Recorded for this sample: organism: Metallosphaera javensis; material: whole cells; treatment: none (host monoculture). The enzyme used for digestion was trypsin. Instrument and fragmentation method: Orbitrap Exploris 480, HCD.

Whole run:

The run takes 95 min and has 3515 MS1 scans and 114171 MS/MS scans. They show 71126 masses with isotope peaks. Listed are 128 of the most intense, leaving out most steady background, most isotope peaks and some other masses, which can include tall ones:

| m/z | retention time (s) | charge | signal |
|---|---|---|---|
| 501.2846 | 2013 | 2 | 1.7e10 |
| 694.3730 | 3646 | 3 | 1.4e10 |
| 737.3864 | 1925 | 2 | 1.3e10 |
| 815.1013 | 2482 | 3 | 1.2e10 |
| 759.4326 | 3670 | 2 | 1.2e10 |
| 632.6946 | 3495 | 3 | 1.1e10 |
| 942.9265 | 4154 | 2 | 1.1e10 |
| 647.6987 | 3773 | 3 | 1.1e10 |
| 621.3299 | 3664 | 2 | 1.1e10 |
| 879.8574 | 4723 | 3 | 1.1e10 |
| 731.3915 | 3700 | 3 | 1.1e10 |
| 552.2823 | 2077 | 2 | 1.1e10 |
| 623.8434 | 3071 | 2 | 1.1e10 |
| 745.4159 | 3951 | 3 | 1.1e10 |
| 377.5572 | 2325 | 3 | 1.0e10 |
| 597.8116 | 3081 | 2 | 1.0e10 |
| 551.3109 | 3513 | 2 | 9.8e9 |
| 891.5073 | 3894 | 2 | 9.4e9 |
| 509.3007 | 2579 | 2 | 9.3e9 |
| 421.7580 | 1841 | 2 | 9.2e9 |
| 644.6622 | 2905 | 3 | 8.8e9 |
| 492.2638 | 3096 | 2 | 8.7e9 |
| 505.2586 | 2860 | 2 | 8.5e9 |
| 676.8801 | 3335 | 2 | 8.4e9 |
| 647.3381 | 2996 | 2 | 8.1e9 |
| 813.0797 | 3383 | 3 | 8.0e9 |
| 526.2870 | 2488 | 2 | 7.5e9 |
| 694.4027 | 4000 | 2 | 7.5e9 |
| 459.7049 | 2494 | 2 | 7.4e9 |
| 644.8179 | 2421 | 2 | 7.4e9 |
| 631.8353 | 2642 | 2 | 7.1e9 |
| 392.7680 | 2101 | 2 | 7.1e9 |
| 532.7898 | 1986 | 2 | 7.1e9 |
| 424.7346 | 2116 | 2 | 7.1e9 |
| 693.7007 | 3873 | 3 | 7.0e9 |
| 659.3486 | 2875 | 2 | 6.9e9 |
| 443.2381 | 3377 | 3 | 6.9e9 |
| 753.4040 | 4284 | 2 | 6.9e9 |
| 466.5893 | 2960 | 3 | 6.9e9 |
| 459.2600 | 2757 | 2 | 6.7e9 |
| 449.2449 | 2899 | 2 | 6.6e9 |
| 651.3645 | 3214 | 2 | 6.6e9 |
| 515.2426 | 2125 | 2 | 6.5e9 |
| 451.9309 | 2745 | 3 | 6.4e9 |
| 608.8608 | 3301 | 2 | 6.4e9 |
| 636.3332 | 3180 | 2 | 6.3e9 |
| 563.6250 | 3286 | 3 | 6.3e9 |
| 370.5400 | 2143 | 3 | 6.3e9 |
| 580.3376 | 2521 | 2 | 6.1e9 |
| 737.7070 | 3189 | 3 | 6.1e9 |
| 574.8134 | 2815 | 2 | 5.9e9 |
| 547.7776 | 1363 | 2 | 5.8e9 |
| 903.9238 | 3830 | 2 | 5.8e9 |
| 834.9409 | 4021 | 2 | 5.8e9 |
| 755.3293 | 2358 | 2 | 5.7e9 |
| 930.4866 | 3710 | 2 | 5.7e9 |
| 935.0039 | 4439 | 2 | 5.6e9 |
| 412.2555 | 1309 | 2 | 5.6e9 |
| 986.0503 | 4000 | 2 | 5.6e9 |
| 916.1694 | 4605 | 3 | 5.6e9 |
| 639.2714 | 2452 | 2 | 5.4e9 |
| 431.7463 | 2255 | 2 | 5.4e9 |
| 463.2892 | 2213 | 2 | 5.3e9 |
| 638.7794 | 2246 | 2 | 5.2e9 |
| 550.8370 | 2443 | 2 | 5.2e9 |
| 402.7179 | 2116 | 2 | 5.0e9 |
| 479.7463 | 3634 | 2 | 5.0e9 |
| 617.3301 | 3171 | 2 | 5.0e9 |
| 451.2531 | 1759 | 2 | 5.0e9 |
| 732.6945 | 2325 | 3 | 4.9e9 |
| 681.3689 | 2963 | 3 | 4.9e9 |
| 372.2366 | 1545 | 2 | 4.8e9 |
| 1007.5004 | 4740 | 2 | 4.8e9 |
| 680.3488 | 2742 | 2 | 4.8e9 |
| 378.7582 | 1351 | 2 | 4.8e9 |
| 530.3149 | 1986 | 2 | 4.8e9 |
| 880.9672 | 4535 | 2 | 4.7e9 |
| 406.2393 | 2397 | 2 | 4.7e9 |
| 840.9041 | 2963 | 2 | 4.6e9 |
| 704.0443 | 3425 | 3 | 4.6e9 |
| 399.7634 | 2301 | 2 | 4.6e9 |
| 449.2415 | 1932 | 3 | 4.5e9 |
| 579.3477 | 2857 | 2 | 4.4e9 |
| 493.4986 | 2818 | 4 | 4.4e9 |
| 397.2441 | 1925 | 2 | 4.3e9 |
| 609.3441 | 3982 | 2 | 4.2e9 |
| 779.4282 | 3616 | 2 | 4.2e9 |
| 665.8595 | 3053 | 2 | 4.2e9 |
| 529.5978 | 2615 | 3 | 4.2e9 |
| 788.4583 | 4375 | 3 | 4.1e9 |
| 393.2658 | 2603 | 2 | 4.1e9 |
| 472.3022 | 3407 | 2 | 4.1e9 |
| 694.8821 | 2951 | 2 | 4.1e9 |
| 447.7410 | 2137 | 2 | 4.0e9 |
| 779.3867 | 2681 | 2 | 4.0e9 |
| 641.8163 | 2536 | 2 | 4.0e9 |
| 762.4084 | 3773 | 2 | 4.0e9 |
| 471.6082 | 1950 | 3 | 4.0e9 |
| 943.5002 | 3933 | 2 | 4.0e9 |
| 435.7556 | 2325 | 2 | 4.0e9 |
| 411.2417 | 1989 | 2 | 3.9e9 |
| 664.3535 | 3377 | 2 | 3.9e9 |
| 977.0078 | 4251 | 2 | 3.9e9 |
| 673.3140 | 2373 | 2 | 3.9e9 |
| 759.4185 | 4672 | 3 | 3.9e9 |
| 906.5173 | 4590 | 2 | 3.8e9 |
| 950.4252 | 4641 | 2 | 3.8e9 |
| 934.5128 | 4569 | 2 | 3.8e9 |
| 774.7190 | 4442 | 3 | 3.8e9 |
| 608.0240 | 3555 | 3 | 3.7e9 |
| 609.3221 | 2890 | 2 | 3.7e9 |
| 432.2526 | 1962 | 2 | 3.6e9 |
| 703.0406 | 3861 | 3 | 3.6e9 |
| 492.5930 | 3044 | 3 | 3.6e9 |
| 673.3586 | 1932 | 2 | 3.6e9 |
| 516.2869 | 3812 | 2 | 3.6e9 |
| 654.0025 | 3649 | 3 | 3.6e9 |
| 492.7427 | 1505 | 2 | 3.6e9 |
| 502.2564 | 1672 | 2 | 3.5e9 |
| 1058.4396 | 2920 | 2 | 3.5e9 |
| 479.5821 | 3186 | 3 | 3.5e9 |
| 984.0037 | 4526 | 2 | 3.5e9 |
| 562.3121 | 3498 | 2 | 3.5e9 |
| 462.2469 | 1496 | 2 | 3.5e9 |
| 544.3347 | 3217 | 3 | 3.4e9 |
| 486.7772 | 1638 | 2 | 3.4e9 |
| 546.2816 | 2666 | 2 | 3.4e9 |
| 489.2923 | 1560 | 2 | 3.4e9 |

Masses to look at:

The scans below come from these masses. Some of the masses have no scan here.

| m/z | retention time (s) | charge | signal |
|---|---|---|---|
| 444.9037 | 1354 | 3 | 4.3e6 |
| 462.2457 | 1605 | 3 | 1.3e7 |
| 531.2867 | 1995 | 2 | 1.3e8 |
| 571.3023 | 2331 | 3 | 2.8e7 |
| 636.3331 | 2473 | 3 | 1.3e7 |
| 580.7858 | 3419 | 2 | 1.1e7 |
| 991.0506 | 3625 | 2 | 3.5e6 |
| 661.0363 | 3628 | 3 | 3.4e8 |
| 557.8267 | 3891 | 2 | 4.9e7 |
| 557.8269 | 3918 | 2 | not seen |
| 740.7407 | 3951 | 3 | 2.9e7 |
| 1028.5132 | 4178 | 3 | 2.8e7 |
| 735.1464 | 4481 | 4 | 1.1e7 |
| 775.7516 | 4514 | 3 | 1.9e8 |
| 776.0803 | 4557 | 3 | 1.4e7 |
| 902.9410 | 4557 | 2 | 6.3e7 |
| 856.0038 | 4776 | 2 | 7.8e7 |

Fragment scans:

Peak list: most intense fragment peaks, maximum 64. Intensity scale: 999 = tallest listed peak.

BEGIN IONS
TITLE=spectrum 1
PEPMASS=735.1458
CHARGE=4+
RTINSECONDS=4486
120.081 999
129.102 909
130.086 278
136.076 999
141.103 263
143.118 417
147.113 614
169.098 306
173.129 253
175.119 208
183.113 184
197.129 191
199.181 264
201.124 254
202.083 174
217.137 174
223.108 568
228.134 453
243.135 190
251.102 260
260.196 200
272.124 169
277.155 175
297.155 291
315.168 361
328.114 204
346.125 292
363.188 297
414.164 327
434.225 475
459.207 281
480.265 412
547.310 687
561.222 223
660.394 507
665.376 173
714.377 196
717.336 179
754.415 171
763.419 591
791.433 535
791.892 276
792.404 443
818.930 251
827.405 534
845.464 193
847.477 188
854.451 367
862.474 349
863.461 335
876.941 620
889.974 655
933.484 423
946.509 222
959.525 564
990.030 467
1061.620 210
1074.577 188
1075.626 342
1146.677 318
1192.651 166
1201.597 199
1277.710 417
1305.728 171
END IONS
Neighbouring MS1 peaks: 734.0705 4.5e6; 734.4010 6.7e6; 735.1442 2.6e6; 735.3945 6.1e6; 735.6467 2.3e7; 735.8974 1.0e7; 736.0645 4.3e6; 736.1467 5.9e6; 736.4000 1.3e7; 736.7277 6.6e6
Assignment: SYYFIGKDNIPFHAVILPAMLLASEK [99%]
Fragment assignments:
120.08 imm. F
129.10 y1-H2O
130.09 y1-NH3
136.08 imm. Y
141.10 internal PA-CO
147.11 y1
169.10 internal PA
223.11 a2
228.13 internal NI
251.10 b2
363.19 y3
414.16 b3
434.23 y4
480.27 y9(2+)
547.31 y5
660.39 y6
665.38 internal PFHAVI
791.43 y7
791.89 b13(2+)
827.41 b14(2+)
862.47 y8
876.94 b15(2+)
933.48 b16(2+)
959.53 y9
990.03 b17(2+)
1201.60 b10

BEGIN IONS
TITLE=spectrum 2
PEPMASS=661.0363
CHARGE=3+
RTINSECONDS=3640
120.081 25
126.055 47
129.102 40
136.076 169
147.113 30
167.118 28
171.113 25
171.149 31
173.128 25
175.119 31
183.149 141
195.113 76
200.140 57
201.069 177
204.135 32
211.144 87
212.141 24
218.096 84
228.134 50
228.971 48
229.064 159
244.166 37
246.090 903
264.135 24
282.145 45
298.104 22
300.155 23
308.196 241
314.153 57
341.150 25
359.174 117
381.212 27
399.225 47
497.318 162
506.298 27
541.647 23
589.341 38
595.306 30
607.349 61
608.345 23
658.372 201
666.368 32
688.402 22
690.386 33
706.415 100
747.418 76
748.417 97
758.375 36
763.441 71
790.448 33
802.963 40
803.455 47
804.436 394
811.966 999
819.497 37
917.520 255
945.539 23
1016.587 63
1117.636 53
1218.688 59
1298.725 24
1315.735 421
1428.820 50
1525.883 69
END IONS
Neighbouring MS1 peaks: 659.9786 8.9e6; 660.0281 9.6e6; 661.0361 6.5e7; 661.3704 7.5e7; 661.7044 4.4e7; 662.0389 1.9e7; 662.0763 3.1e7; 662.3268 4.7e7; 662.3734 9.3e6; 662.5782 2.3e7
Assignment: MNLPPLPTTVIGSYPRPK [99%]
Fragment assignments:
129.10 y1-H2O
136.08 imm. Y
147.11 y1
167.12 internal PP-CO
171.11 internal IG
183.15 internal LP-CO
195.11 internal PP
200.14 internal NL-CO
211.14 internal LP
218.10 a2
228.13 internal NL
229.06 b2-NH3
244.17 y2
246.09 b2
282.15 internal PTT-H2O
300.16 internal PTT
308.20 internal LPP
359.17 b3
399.23 internal PTTV
497.32 y4
506.30 internal PPLPT
541.65 y15(3+)
607.35 internal PPLPTT
658.37 y12(2+)
666.37 b6
747.42 y6
763.44 y14(2+)
802.96 y15-H2O(2+)
803.46 y15-NH3(2+)
804.44 y7
811.97 y15(2+)
917.52 y8
1016.59 y9
1117.64 y10
1218.69 y11
1315.74 y12
1428.82 y13
1525.88 y14

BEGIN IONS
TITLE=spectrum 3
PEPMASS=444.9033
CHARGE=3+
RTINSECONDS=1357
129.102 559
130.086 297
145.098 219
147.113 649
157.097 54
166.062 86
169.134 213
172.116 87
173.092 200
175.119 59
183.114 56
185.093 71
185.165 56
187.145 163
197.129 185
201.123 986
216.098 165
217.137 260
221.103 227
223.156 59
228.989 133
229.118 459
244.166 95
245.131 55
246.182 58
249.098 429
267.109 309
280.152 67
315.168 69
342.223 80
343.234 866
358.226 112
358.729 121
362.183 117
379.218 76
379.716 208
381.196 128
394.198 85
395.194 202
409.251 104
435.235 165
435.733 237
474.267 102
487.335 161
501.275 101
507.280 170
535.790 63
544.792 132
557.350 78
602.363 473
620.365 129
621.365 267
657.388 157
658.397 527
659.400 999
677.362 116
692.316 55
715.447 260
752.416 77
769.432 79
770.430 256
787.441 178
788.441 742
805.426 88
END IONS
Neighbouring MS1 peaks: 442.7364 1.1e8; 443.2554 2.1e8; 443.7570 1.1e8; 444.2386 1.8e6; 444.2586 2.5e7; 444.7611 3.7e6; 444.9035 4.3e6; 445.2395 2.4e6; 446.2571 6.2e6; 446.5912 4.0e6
Assignment: MISPVTKYEHK [90%]
Fragment assignments:
129.10 y1-H2O
130.09 y1-NH3
147.11 y1
217.14 a2
245.13 b2
379.22 b7(2+)
501.28 y8(2+)
535.79 y9-H2O(2+)
544.79 y9(2+)
805.43 y6

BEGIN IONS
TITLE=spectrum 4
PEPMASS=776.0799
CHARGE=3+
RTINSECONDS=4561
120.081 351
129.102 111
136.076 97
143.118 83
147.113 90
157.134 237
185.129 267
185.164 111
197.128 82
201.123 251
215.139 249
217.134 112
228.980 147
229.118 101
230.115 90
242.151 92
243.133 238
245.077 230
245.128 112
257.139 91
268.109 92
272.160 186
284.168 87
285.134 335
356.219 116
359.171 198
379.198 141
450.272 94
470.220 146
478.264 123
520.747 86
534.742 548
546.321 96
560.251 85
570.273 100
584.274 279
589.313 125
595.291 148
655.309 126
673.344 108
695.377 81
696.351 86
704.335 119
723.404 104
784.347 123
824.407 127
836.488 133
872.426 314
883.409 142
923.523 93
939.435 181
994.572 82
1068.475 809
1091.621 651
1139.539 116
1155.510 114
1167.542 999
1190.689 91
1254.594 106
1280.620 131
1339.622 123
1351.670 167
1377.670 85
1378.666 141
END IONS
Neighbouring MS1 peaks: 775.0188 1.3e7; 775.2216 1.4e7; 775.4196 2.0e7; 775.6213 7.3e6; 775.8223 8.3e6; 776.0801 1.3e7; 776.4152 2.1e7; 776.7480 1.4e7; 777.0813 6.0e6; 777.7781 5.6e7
Assignment: EPLGVVGAILPFNFPAN(+0.98)SFAHK [90%]
Fragment assignments:
120.08 imm. F
129.10 y1-H2O
147.11 y1
243.13 y4-NH3(2+)
284.17 y2
379.20 b4-H2O
478.26 b5-H2O
589.31 y5
704.34 y6
723.40 b8
836.49 b9
872.43 y8
1280.62 y11
1377.67 y12
1378.67 y12 isotope

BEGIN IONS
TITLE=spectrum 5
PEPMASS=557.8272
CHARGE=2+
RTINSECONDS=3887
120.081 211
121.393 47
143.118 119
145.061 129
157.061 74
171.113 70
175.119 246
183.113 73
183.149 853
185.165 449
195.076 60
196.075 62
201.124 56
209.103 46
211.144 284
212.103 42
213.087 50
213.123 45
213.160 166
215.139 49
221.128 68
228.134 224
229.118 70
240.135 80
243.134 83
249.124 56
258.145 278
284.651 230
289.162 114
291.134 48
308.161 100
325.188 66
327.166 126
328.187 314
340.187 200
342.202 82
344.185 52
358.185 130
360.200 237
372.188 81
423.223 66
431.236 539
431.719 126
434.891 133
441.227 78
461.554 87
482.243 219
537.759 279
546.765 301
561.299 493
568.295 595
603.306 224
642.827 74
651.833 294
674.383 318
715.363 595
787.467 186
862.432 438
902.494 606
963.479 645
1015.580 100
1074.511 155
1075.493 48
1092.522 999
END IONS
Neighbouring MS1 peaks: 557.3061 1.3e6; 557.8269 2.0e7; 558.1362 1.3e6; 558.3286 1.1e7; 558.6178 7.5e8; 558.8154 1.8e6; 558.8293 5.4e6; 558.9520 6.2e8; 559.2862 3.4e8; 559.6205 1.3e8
Assignment: VLDLLGTLDR [98%]
Fragment assignments:
175.12 y1
185.17 a2
213.16 b2
328.19 b3
342.20 internal LDL
561.30 y5
674.38 y6
787.47 y7
902.49 y8
1015.58 y9
Probably co-isolated: SGLNPIETFFHAAGGR (3+), giving b2 145.06, b3 258.15, y3 289.16, y4 360.20, b4 372.19, y5 431.24, y6 568.30, y7 715.36, y8 862.43, y9 963.48, y10 1092.52

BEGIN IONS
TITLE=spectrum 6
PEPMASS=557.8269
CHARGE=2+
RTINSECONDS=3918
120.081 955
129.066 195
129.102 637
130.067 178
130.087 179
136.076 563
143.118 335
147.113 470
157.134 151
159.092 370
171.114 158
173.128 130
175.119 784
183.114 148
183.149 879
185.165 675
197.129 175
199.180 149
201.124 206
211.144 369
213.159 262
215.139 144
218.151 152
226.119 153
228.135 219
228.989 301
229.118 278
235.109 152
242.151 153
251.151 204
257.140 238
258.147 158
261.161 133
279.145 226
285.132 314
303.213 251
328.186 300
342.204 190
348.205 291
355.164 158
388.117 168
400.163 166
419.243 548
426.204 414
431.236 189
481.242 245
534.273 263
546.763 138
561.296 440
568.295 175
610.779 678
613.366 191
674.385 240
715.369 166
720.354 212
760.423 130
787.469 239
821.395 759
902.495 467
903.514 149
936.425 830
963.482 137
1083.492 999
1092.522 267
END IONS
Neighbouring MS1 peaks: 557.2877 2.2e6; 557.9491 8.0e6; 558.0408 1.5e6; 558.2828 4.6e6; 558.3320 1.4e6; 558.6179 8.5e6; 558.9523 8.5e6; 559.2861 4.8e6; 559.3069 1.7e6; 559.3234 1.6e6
Same precursor as scan 5. The peaks in common include that scan's b2, b3, y1, y5, y6, y7 and y8.
Assignment: VLDLLGTLDR [90%]
Fragment assignments:
175.12 y1
185.17 a2
213.16 b2
328.19 b3
561.30 y5
674.39 y6
787.47 y7
902.50 y8
Probably co-isolated: SGLNPIETFFHAAGGR (3+), giving b3 258.15, y5 431.24, y6 568.30, y7 715.37, y9 963.48, y10 1092.52

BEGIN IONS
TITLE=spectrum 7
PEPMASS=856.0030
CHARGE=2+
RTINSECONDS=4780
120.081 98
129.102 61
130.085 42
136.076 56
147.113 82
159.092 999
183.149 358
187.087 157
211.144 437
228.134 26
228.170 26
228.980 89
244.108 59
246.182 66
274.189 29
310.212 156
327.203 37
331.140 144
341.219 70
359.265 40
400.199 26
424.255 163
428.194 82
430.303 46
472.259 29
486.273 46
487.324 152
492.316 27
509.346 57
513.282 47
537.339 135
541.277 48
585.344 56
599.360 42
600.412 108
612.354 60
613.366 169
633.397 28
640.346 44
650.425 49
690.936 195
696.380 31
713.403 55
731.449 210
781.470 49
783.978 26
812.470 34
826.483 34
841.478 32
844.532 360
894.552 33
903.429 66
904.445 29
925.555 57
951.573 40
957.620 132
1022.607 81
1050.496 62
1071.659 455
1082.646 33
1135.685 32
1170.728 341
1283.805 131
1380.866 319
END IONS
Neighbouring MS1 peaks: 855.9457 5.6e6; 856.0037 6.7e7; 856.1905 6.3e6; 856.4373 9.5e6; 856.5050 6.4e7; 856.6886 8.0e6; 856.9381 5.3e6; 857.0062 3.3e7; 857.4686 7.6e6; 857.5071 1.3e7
Assignment: SGWPLVNILMLGALVK [99%]
Fragment assignments:
129.10 y1-H2O
130.09 y1-NH3
147.11 y1
159.09 imm. W
183.15 internal PL-CO
211.14 internal PL
228.13 internal NI
228.17 y2-H2O
244.11 internal GW
246.18 y2
310.21 internal PLV
327.20 internal LVN
331.14 b3
341.22 internal NIL
359.27 y3
400.20 a4
424.26 internal PLVN
428.19 b4
430.30 y4
472.26 internal NILM
487.32 y5
513.28 a5
537.34 internal PLVNI
541.28 b5
600.41 y6
612.35 a6
640.35 b6
650.43 internal PLVNIL
690.94 y13(2+)
731.45 y7
783.98 y14(2+)
844.53 y8
957.62 y9
1071.66 y10
1170.73 y11
1283.81 y12
1380.87 y13

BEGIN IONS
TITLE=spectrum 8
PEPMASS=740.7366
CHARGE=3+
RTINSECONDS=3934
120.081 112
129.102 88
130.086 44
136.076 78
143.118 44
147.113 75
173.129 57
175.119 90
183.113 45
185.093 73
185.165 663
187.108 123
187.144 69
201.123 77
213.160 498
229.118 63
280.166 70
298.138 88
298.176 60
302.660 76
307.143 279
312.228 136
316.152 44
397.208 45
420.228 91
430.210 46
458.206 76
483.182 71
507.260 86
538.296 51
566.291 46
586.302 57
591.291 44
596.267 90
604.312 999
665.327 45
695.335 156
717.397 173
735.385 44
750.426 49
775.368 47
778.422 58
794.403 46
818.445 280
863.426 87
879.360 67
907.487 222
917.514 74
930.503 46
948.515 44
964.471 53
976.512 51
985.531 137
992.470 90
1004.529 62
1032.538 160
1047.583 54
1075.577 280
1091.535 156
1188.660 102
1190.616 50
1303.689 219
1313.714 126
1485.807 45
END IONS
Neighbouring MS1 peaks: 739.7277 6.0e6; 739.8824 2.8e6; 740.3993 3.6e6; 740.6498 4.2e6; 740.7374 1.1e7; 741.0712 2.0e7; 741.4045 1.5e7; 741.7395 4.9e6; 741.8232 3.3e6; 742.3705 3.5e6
Assignment: LVVLTDHEPAIDVTLPSLC(+57.02)K [99%]
Fragment assignments:
129.10 y1-H2O
130.09 y1-NH3
147.11 y1
173.13 internal VT-CO
183.11 internal VT-H2O
185.09 internal PS
185.17 a2
201.12 internal VT
213.16 b2
229.12 internal ID
280.17 internal LPS-H2O
298.14 internal EPA
298.18 internal LPS
302.66 y5(2+)
307.14 y2
312.23 b3
316.15 internal DVT
397.21 internal PAID
420.23 y3
458.21 internal PSLC(+57.02)
483.18 internal TDHE
507.26 y4
538.30 b10(2+)
586.30 y5-H2O
604.31 y5
717.40 y6
818.45 y7
907.49 b8
917.51 y8
1032.54 y9
1047.58 a10
1075.58 b10
1188.66 b11
1303.69 b12
1313.71 y12
1485.81 b14-H2O

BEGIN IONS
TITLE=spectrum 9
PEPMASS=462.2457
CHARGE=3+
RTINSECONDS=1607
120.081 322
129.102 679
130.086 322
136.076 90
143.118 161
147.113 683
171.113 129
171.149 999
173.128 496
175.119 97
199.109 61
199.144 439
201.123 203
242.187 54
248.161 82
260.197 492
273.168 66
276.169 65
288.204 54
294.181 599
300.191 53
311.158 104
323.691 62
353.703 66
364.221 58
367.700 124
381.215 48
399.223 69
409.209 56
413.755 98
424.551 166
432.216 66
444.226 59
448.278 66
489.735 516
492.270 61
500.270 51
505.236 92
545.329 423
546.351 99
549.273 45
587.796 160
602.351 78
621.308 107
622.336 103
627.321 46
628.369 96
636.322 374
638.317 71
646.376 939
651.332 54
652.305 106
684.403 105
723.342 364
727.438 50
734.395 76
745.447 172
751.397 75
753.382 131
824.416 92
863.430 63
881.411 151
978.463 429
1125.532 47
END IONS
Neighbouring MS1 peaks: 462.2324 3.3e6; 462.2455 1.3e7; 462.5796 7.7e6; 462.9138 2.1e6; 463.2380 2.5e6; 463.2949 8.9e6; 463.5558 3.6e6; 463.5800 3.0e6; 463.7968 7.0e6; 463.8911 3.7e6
Assignment: unidentified

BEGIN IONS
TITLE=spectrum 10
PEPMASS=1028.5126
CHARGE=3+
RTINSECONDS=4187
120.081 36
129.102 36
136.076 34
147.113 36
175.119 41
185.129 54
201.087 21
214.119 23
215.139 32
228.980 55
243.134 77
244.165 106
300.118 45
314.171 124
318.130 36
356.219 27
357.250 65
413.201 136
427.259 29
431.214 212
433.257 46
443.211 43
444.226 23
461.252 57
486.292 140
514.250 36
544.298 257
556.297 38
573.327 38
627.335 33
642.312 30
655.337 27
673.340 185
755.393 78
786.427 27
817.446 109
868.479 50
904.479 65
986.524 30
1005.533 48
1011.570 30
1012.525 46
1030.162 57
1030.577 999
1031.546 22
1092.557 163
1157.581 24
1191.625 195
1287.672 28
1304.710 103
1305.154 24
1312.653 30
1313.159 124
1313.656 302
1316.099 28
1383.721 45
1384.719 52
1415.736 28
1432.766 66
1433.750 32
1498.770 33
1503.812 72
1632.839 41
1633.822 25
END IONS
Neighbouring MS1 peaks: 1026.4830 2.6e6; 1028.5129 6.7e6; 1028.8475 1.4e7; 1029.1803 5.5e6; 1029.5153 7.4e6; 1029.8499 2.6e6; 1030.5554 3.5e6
Assignment: no reliable match

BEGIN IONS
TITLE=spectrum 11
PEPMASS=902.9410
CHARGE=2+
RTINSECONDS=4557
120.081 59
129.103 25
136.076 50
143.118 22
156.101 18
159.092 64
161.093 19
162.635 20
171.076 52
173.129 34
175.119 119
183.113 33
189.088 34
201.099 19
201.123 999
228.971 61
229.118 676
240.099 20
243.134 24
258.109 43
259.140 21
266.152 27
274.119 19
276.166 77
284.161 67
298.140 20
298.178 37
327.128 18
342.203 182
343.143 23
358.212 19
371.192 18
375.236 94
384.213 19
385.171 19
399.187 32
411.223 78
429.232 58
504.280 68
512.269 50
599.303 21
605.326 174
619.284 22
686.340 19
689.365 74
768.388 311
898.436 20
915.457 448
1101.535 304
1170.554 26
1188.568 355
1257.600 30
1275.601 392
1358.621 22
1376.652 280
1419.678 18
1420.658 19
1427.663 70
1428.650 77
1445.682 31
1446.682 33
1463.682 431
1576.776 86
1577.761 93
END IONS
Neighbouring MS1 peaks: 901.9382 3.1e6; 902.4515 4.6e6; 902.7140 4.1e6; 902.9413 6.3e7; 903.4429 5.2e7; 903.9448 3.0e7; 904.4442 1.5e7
Assignment: DILSTSSWFYTEVTR [99%]
Fragment assignments:
120.08 imm. F
136.08 imm. Y
159.09 imm. W
161.09 internal ST-CO
171.08 internal ST-H2O
175.12 y1
189.09 internal ST
201.12 a2
229.12 b2
259.14 y2-NH3
274.12 internal SW
276.17 y2
342.20 b3
358.21 y3-NH3
375.24 y3
411.22 b4-H2O
429.23 b4
504.28 y4
512.27 b5-H2O
599.30 b6-H2O
605.33 y5
686.34 b7-H2O
768.39 y6
898.44 y7-NH3
915.46 y7
1101.54 y8
1170.55 y9-H2O
1188.57 y9
1257.60 y10-H2O
1275.60 y10
1376.65 y11
1445.68 y12-H2O
1446.68 y12-H2O isotope
1463.68 y12
1576.78 y13

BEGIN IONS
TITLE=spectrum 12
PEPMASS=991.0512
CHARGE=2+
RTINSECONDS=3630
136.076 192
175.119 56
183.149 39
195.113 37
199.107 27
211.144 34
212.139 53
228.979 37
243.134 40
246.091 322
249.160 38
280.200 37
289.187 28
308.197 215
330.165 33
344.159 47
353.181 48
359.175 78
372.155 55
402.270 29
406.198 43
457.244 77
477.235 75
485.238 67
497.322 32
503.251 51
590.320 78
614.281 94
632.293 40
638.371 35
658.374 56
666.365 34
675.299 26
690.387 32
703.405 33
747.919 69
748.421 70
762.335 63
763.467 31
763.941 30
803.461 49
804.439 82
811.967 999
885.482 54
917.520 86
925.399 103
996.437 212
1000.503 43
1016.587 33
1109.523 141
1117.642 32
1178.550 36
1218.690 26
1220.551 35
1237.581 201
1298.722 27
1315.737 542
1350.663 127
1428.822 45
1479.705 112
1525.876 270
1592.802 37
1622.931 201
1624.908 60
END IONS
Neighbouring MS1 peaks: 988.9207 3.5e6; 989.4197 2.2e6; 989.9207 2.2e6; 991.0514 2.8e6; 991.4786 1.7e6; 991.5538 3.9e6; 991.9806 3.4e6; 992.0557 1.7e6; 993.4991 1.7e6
Same neutral mass as scan 2, at another charge and at about the same time. Recurring here: that scan's y9, y10, y11, y12, y12(2+), y13, y14 and y15(2+).
Assignment: MNLPPLPTTVIGSYPRPK [99%]
Fragment assignments:
136.08 imm. Y
183.15 internal LP-CO
195.11 internal PP
199.11 internal PT
211.14 internal LP
246.09 b2
308.20 internal LPP
359.18 b3
497.32 y4
638.37 a6
658.37 y12(2+)
666.37 b6
803.46 y15-NH3(2+)
804.44 y7
811.97 y15(2+)
917.52 y8
1016.59 y9
1117.64 y10
1218.69 y11
1298.72 y12-NH3
1315.74 y12
1428.82 y13
1525.88 y14
1622.93 y15

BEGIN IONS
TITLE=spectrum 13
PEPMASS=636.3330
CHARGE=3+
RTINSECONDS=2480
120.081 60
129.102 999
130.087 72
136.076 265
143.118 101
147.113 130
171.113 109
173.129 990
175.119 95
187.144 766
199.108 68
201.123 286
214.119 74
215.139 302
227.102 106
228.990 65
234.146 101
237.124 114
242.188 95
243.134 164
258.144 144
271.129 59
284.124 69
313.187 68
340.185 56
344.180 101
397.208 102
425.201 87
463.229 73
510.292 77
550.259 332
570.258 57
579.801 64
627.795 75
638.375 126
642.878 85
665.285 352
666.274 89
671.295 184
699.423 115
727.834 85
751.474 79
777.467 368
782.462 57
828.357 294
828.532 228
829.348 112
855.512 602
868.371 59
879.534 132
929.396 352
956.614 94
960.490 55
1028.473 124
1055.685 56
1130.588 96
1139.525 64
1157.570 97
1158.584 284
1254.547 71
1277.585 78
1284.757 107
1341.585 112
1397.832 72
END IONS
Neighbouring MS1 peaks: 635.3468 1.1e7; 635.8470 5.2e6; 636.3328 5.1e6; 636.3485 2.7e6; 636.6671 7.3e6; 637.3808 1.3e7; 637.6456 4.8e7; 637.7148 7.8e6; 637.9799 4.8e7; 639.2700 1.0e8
Assignment: IKPELGIQVTYDSSSNR [99%]
Fragment assignments:
136.08 imm. Y
175.12 y1
242.19 b2
340.19 internal PEL
397.21 internal PELG
463.23 y4
510.29 internal PELGI
550.26 y5
570.26 y10-NH3(2+)
638.38 b6
665.29 y6
751.47 b7
828.36 y7
879.53 b8
929.40 y8
1028.47 y9

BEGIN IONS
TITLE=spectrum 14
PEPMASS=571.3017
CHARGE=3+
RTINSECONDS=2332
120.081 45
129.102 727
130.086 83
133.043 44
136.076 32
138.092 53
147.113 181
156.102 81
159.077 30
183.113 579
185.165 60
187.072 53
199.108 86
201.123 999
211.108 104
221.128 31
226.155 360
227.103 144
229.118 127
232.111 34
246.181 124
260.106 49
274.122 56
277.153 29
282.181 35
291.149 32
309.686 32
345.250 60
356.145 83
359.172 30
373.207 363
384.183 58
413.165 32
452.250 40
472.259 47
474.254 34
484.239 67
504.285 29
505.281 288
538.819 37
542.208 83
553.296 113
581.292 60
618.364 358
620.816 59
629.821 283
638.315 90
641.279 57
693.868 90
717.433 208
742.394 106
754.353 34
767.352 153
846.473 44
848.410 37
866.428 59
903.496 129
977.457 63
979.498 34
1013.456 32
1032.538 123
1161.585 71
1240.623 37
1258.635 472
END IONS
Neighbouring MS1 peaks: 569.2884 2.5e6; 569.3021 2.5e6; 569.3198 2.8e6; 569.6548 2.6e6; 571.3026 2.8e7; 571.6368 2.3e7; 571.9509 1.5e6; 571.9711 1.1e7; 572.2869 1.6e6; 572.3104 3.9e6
Assignment: no peptide assigned

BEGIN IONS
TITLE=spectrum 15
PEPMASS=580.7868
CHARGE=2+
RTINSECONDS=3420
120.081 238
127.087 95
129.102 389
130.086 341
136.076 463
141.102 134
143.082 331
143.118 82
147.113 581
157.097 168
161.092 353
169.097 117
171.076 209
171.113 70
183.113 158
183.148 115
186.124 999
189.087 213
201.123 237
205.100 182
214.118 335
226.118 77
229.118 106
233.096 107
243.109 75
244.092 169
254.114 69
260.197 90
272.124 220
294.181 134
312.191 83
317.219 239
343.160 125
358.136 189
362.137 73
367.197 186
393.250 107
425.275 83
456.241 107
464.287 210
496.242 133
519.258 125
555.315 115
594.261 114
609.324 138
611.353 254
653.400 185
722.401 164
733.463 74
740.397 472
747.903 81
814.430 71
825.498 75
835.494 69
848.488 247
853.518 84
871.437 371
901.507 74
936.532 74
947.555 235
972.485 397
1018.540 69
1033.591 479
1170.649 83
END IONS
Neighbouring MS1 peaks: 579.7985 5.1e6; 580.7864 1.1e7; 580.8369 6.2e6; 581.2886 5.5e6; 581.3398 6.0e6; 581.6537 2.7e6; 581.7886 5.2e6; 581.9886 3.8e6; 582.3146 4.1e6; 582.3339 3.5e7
Assignment: STTMEFFGLK [98%]
Fragment assignments:
120.08 imm. F
129.10 y1-H2O
130.09 y1-NH3
147.11 y1
161.09 a2
171.08 b2-H2O
189.09 b2
260.20 y2
272.12 b3-H2O
317.22 y3
362.14 internal TME
464.29 y4
611.35 y5
740.40 y6
871.44 y7
972.49 y8

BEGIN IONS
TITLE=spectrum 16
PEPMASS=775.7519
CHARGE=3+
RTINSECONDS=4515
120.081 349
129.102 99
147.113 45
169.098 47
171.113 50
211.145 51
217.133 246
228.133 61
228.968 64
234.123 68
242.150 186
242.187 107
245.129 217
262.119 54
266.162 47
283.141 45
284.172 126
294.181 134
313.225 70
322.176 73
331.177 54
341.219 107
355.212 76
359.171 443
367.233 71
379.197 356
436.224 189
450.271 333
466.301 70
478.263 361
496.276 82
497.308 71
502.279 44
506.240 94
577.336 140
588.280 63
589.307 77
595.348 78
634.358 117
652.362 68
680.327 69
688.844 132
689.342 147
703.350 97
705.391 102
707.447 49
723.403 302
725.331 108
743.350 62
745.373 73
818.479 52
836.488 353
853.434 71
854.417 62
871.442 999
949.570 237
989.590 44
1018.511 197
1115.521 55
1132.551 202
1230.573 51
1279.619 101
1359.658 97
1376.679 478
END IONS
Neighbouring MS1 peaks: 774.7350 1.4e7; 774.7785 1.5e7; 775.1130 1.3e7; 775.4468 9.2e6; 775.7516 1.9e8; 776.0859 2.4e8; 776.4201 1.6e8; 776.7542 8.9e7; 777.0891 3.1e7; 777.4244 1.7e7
Compared with scan 4, this peptide measures about 0.98 Da lighter. The peaks in common include that scan's b8, b9, y1, y2 and y5. Moved by the same mass: scan 4's y6 to 703.35, y8 to 871.44, y11 to 1279.62, y12 to 1376.68.
Assignment: EPLGVVGAILPFNFPANSFAHK [99%]
Fragment assignments:
120.08 imm. F
129.10 y1-H2O
147.11 y1
169.10 internal PA
171.11 internal LG
211.15 internal PL
217.13 internal PF-CO
228.13 internal VGA
234.12 internal FN-CO
242.15 internal GAI
245.13 internal PF
262.12 internal FN
266.16 y2-H2O
283.14 internal PAN
284.17 y2
322.18 b3-H2O
341.22 internal VGAI
355.21 y3
359.17 internal PFN
367.23 internal PLGV
379.20 b4-H2O
436.22 y8(2+)
466.30 internal PLGVV
478.26 b5-H2O
496.28 b5
502.28 y4
506.24 internal PFNF
577.34 b6-H2O
588.28 internal PANSFA
589.31 y5
595.35 b6
634.36 b7-H2O
652.36 b7
680.33 y12-NH3(2+)
688.84 y12(2+)
689.34 y12(2+) isotope
703.35 y6
705.39 b8-H2O
723.40 b8
745.37 y13(2+)
818.48 b9-H2O
836.49 b9
853.43 y8-H2O
854.42 y8-NH3
871.44 y8
949.57 b10
1018.51 y9
1115.52 y10-NH3
1132.55 y10
1279.62 y11
1359.66 y12-NH3
1376.68 y12

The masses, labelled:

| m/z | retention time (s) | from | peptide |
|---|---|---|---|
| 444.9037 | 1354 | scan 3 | MISPVTKYEHK |
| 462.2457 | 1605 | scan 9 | unlabelled |
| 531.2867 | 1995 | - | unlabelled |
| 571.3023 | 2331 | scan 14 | unlabelled |
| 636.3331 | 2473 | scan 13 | IKPELGIQVTYDSSSNR |
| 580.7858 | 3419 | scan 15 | STTMEFFGLK |
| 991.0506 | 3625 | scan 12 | MNLPPLPTTVIGSYPRPK |
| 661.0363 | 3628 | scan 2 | MNLPPLPTTVIGSYPRPK |
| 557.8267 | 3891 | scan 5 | VLDLLGTLDR |
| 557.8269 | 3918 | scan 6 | VLDLLGTLDR |
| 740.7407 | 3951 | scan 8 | LVVLTDHEPAIDVTLPSLC(+57.02)K |
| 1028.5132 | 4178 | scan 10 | unlabelled |
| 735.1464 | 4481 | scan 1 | SYYFIGKDNIPFHAVILPAMLLASEK |
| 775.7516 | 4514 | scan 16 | EPLGVVGAILPFNFPANSFAHK |
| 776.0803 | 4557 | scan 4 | EPLGVVGAILPFNFPAN(+0.98)SFAHK |
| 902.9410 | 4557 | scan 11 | DILSTSSWFYTEVTR |
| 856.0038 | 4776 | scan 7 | SGWPLVNILMLGALVK |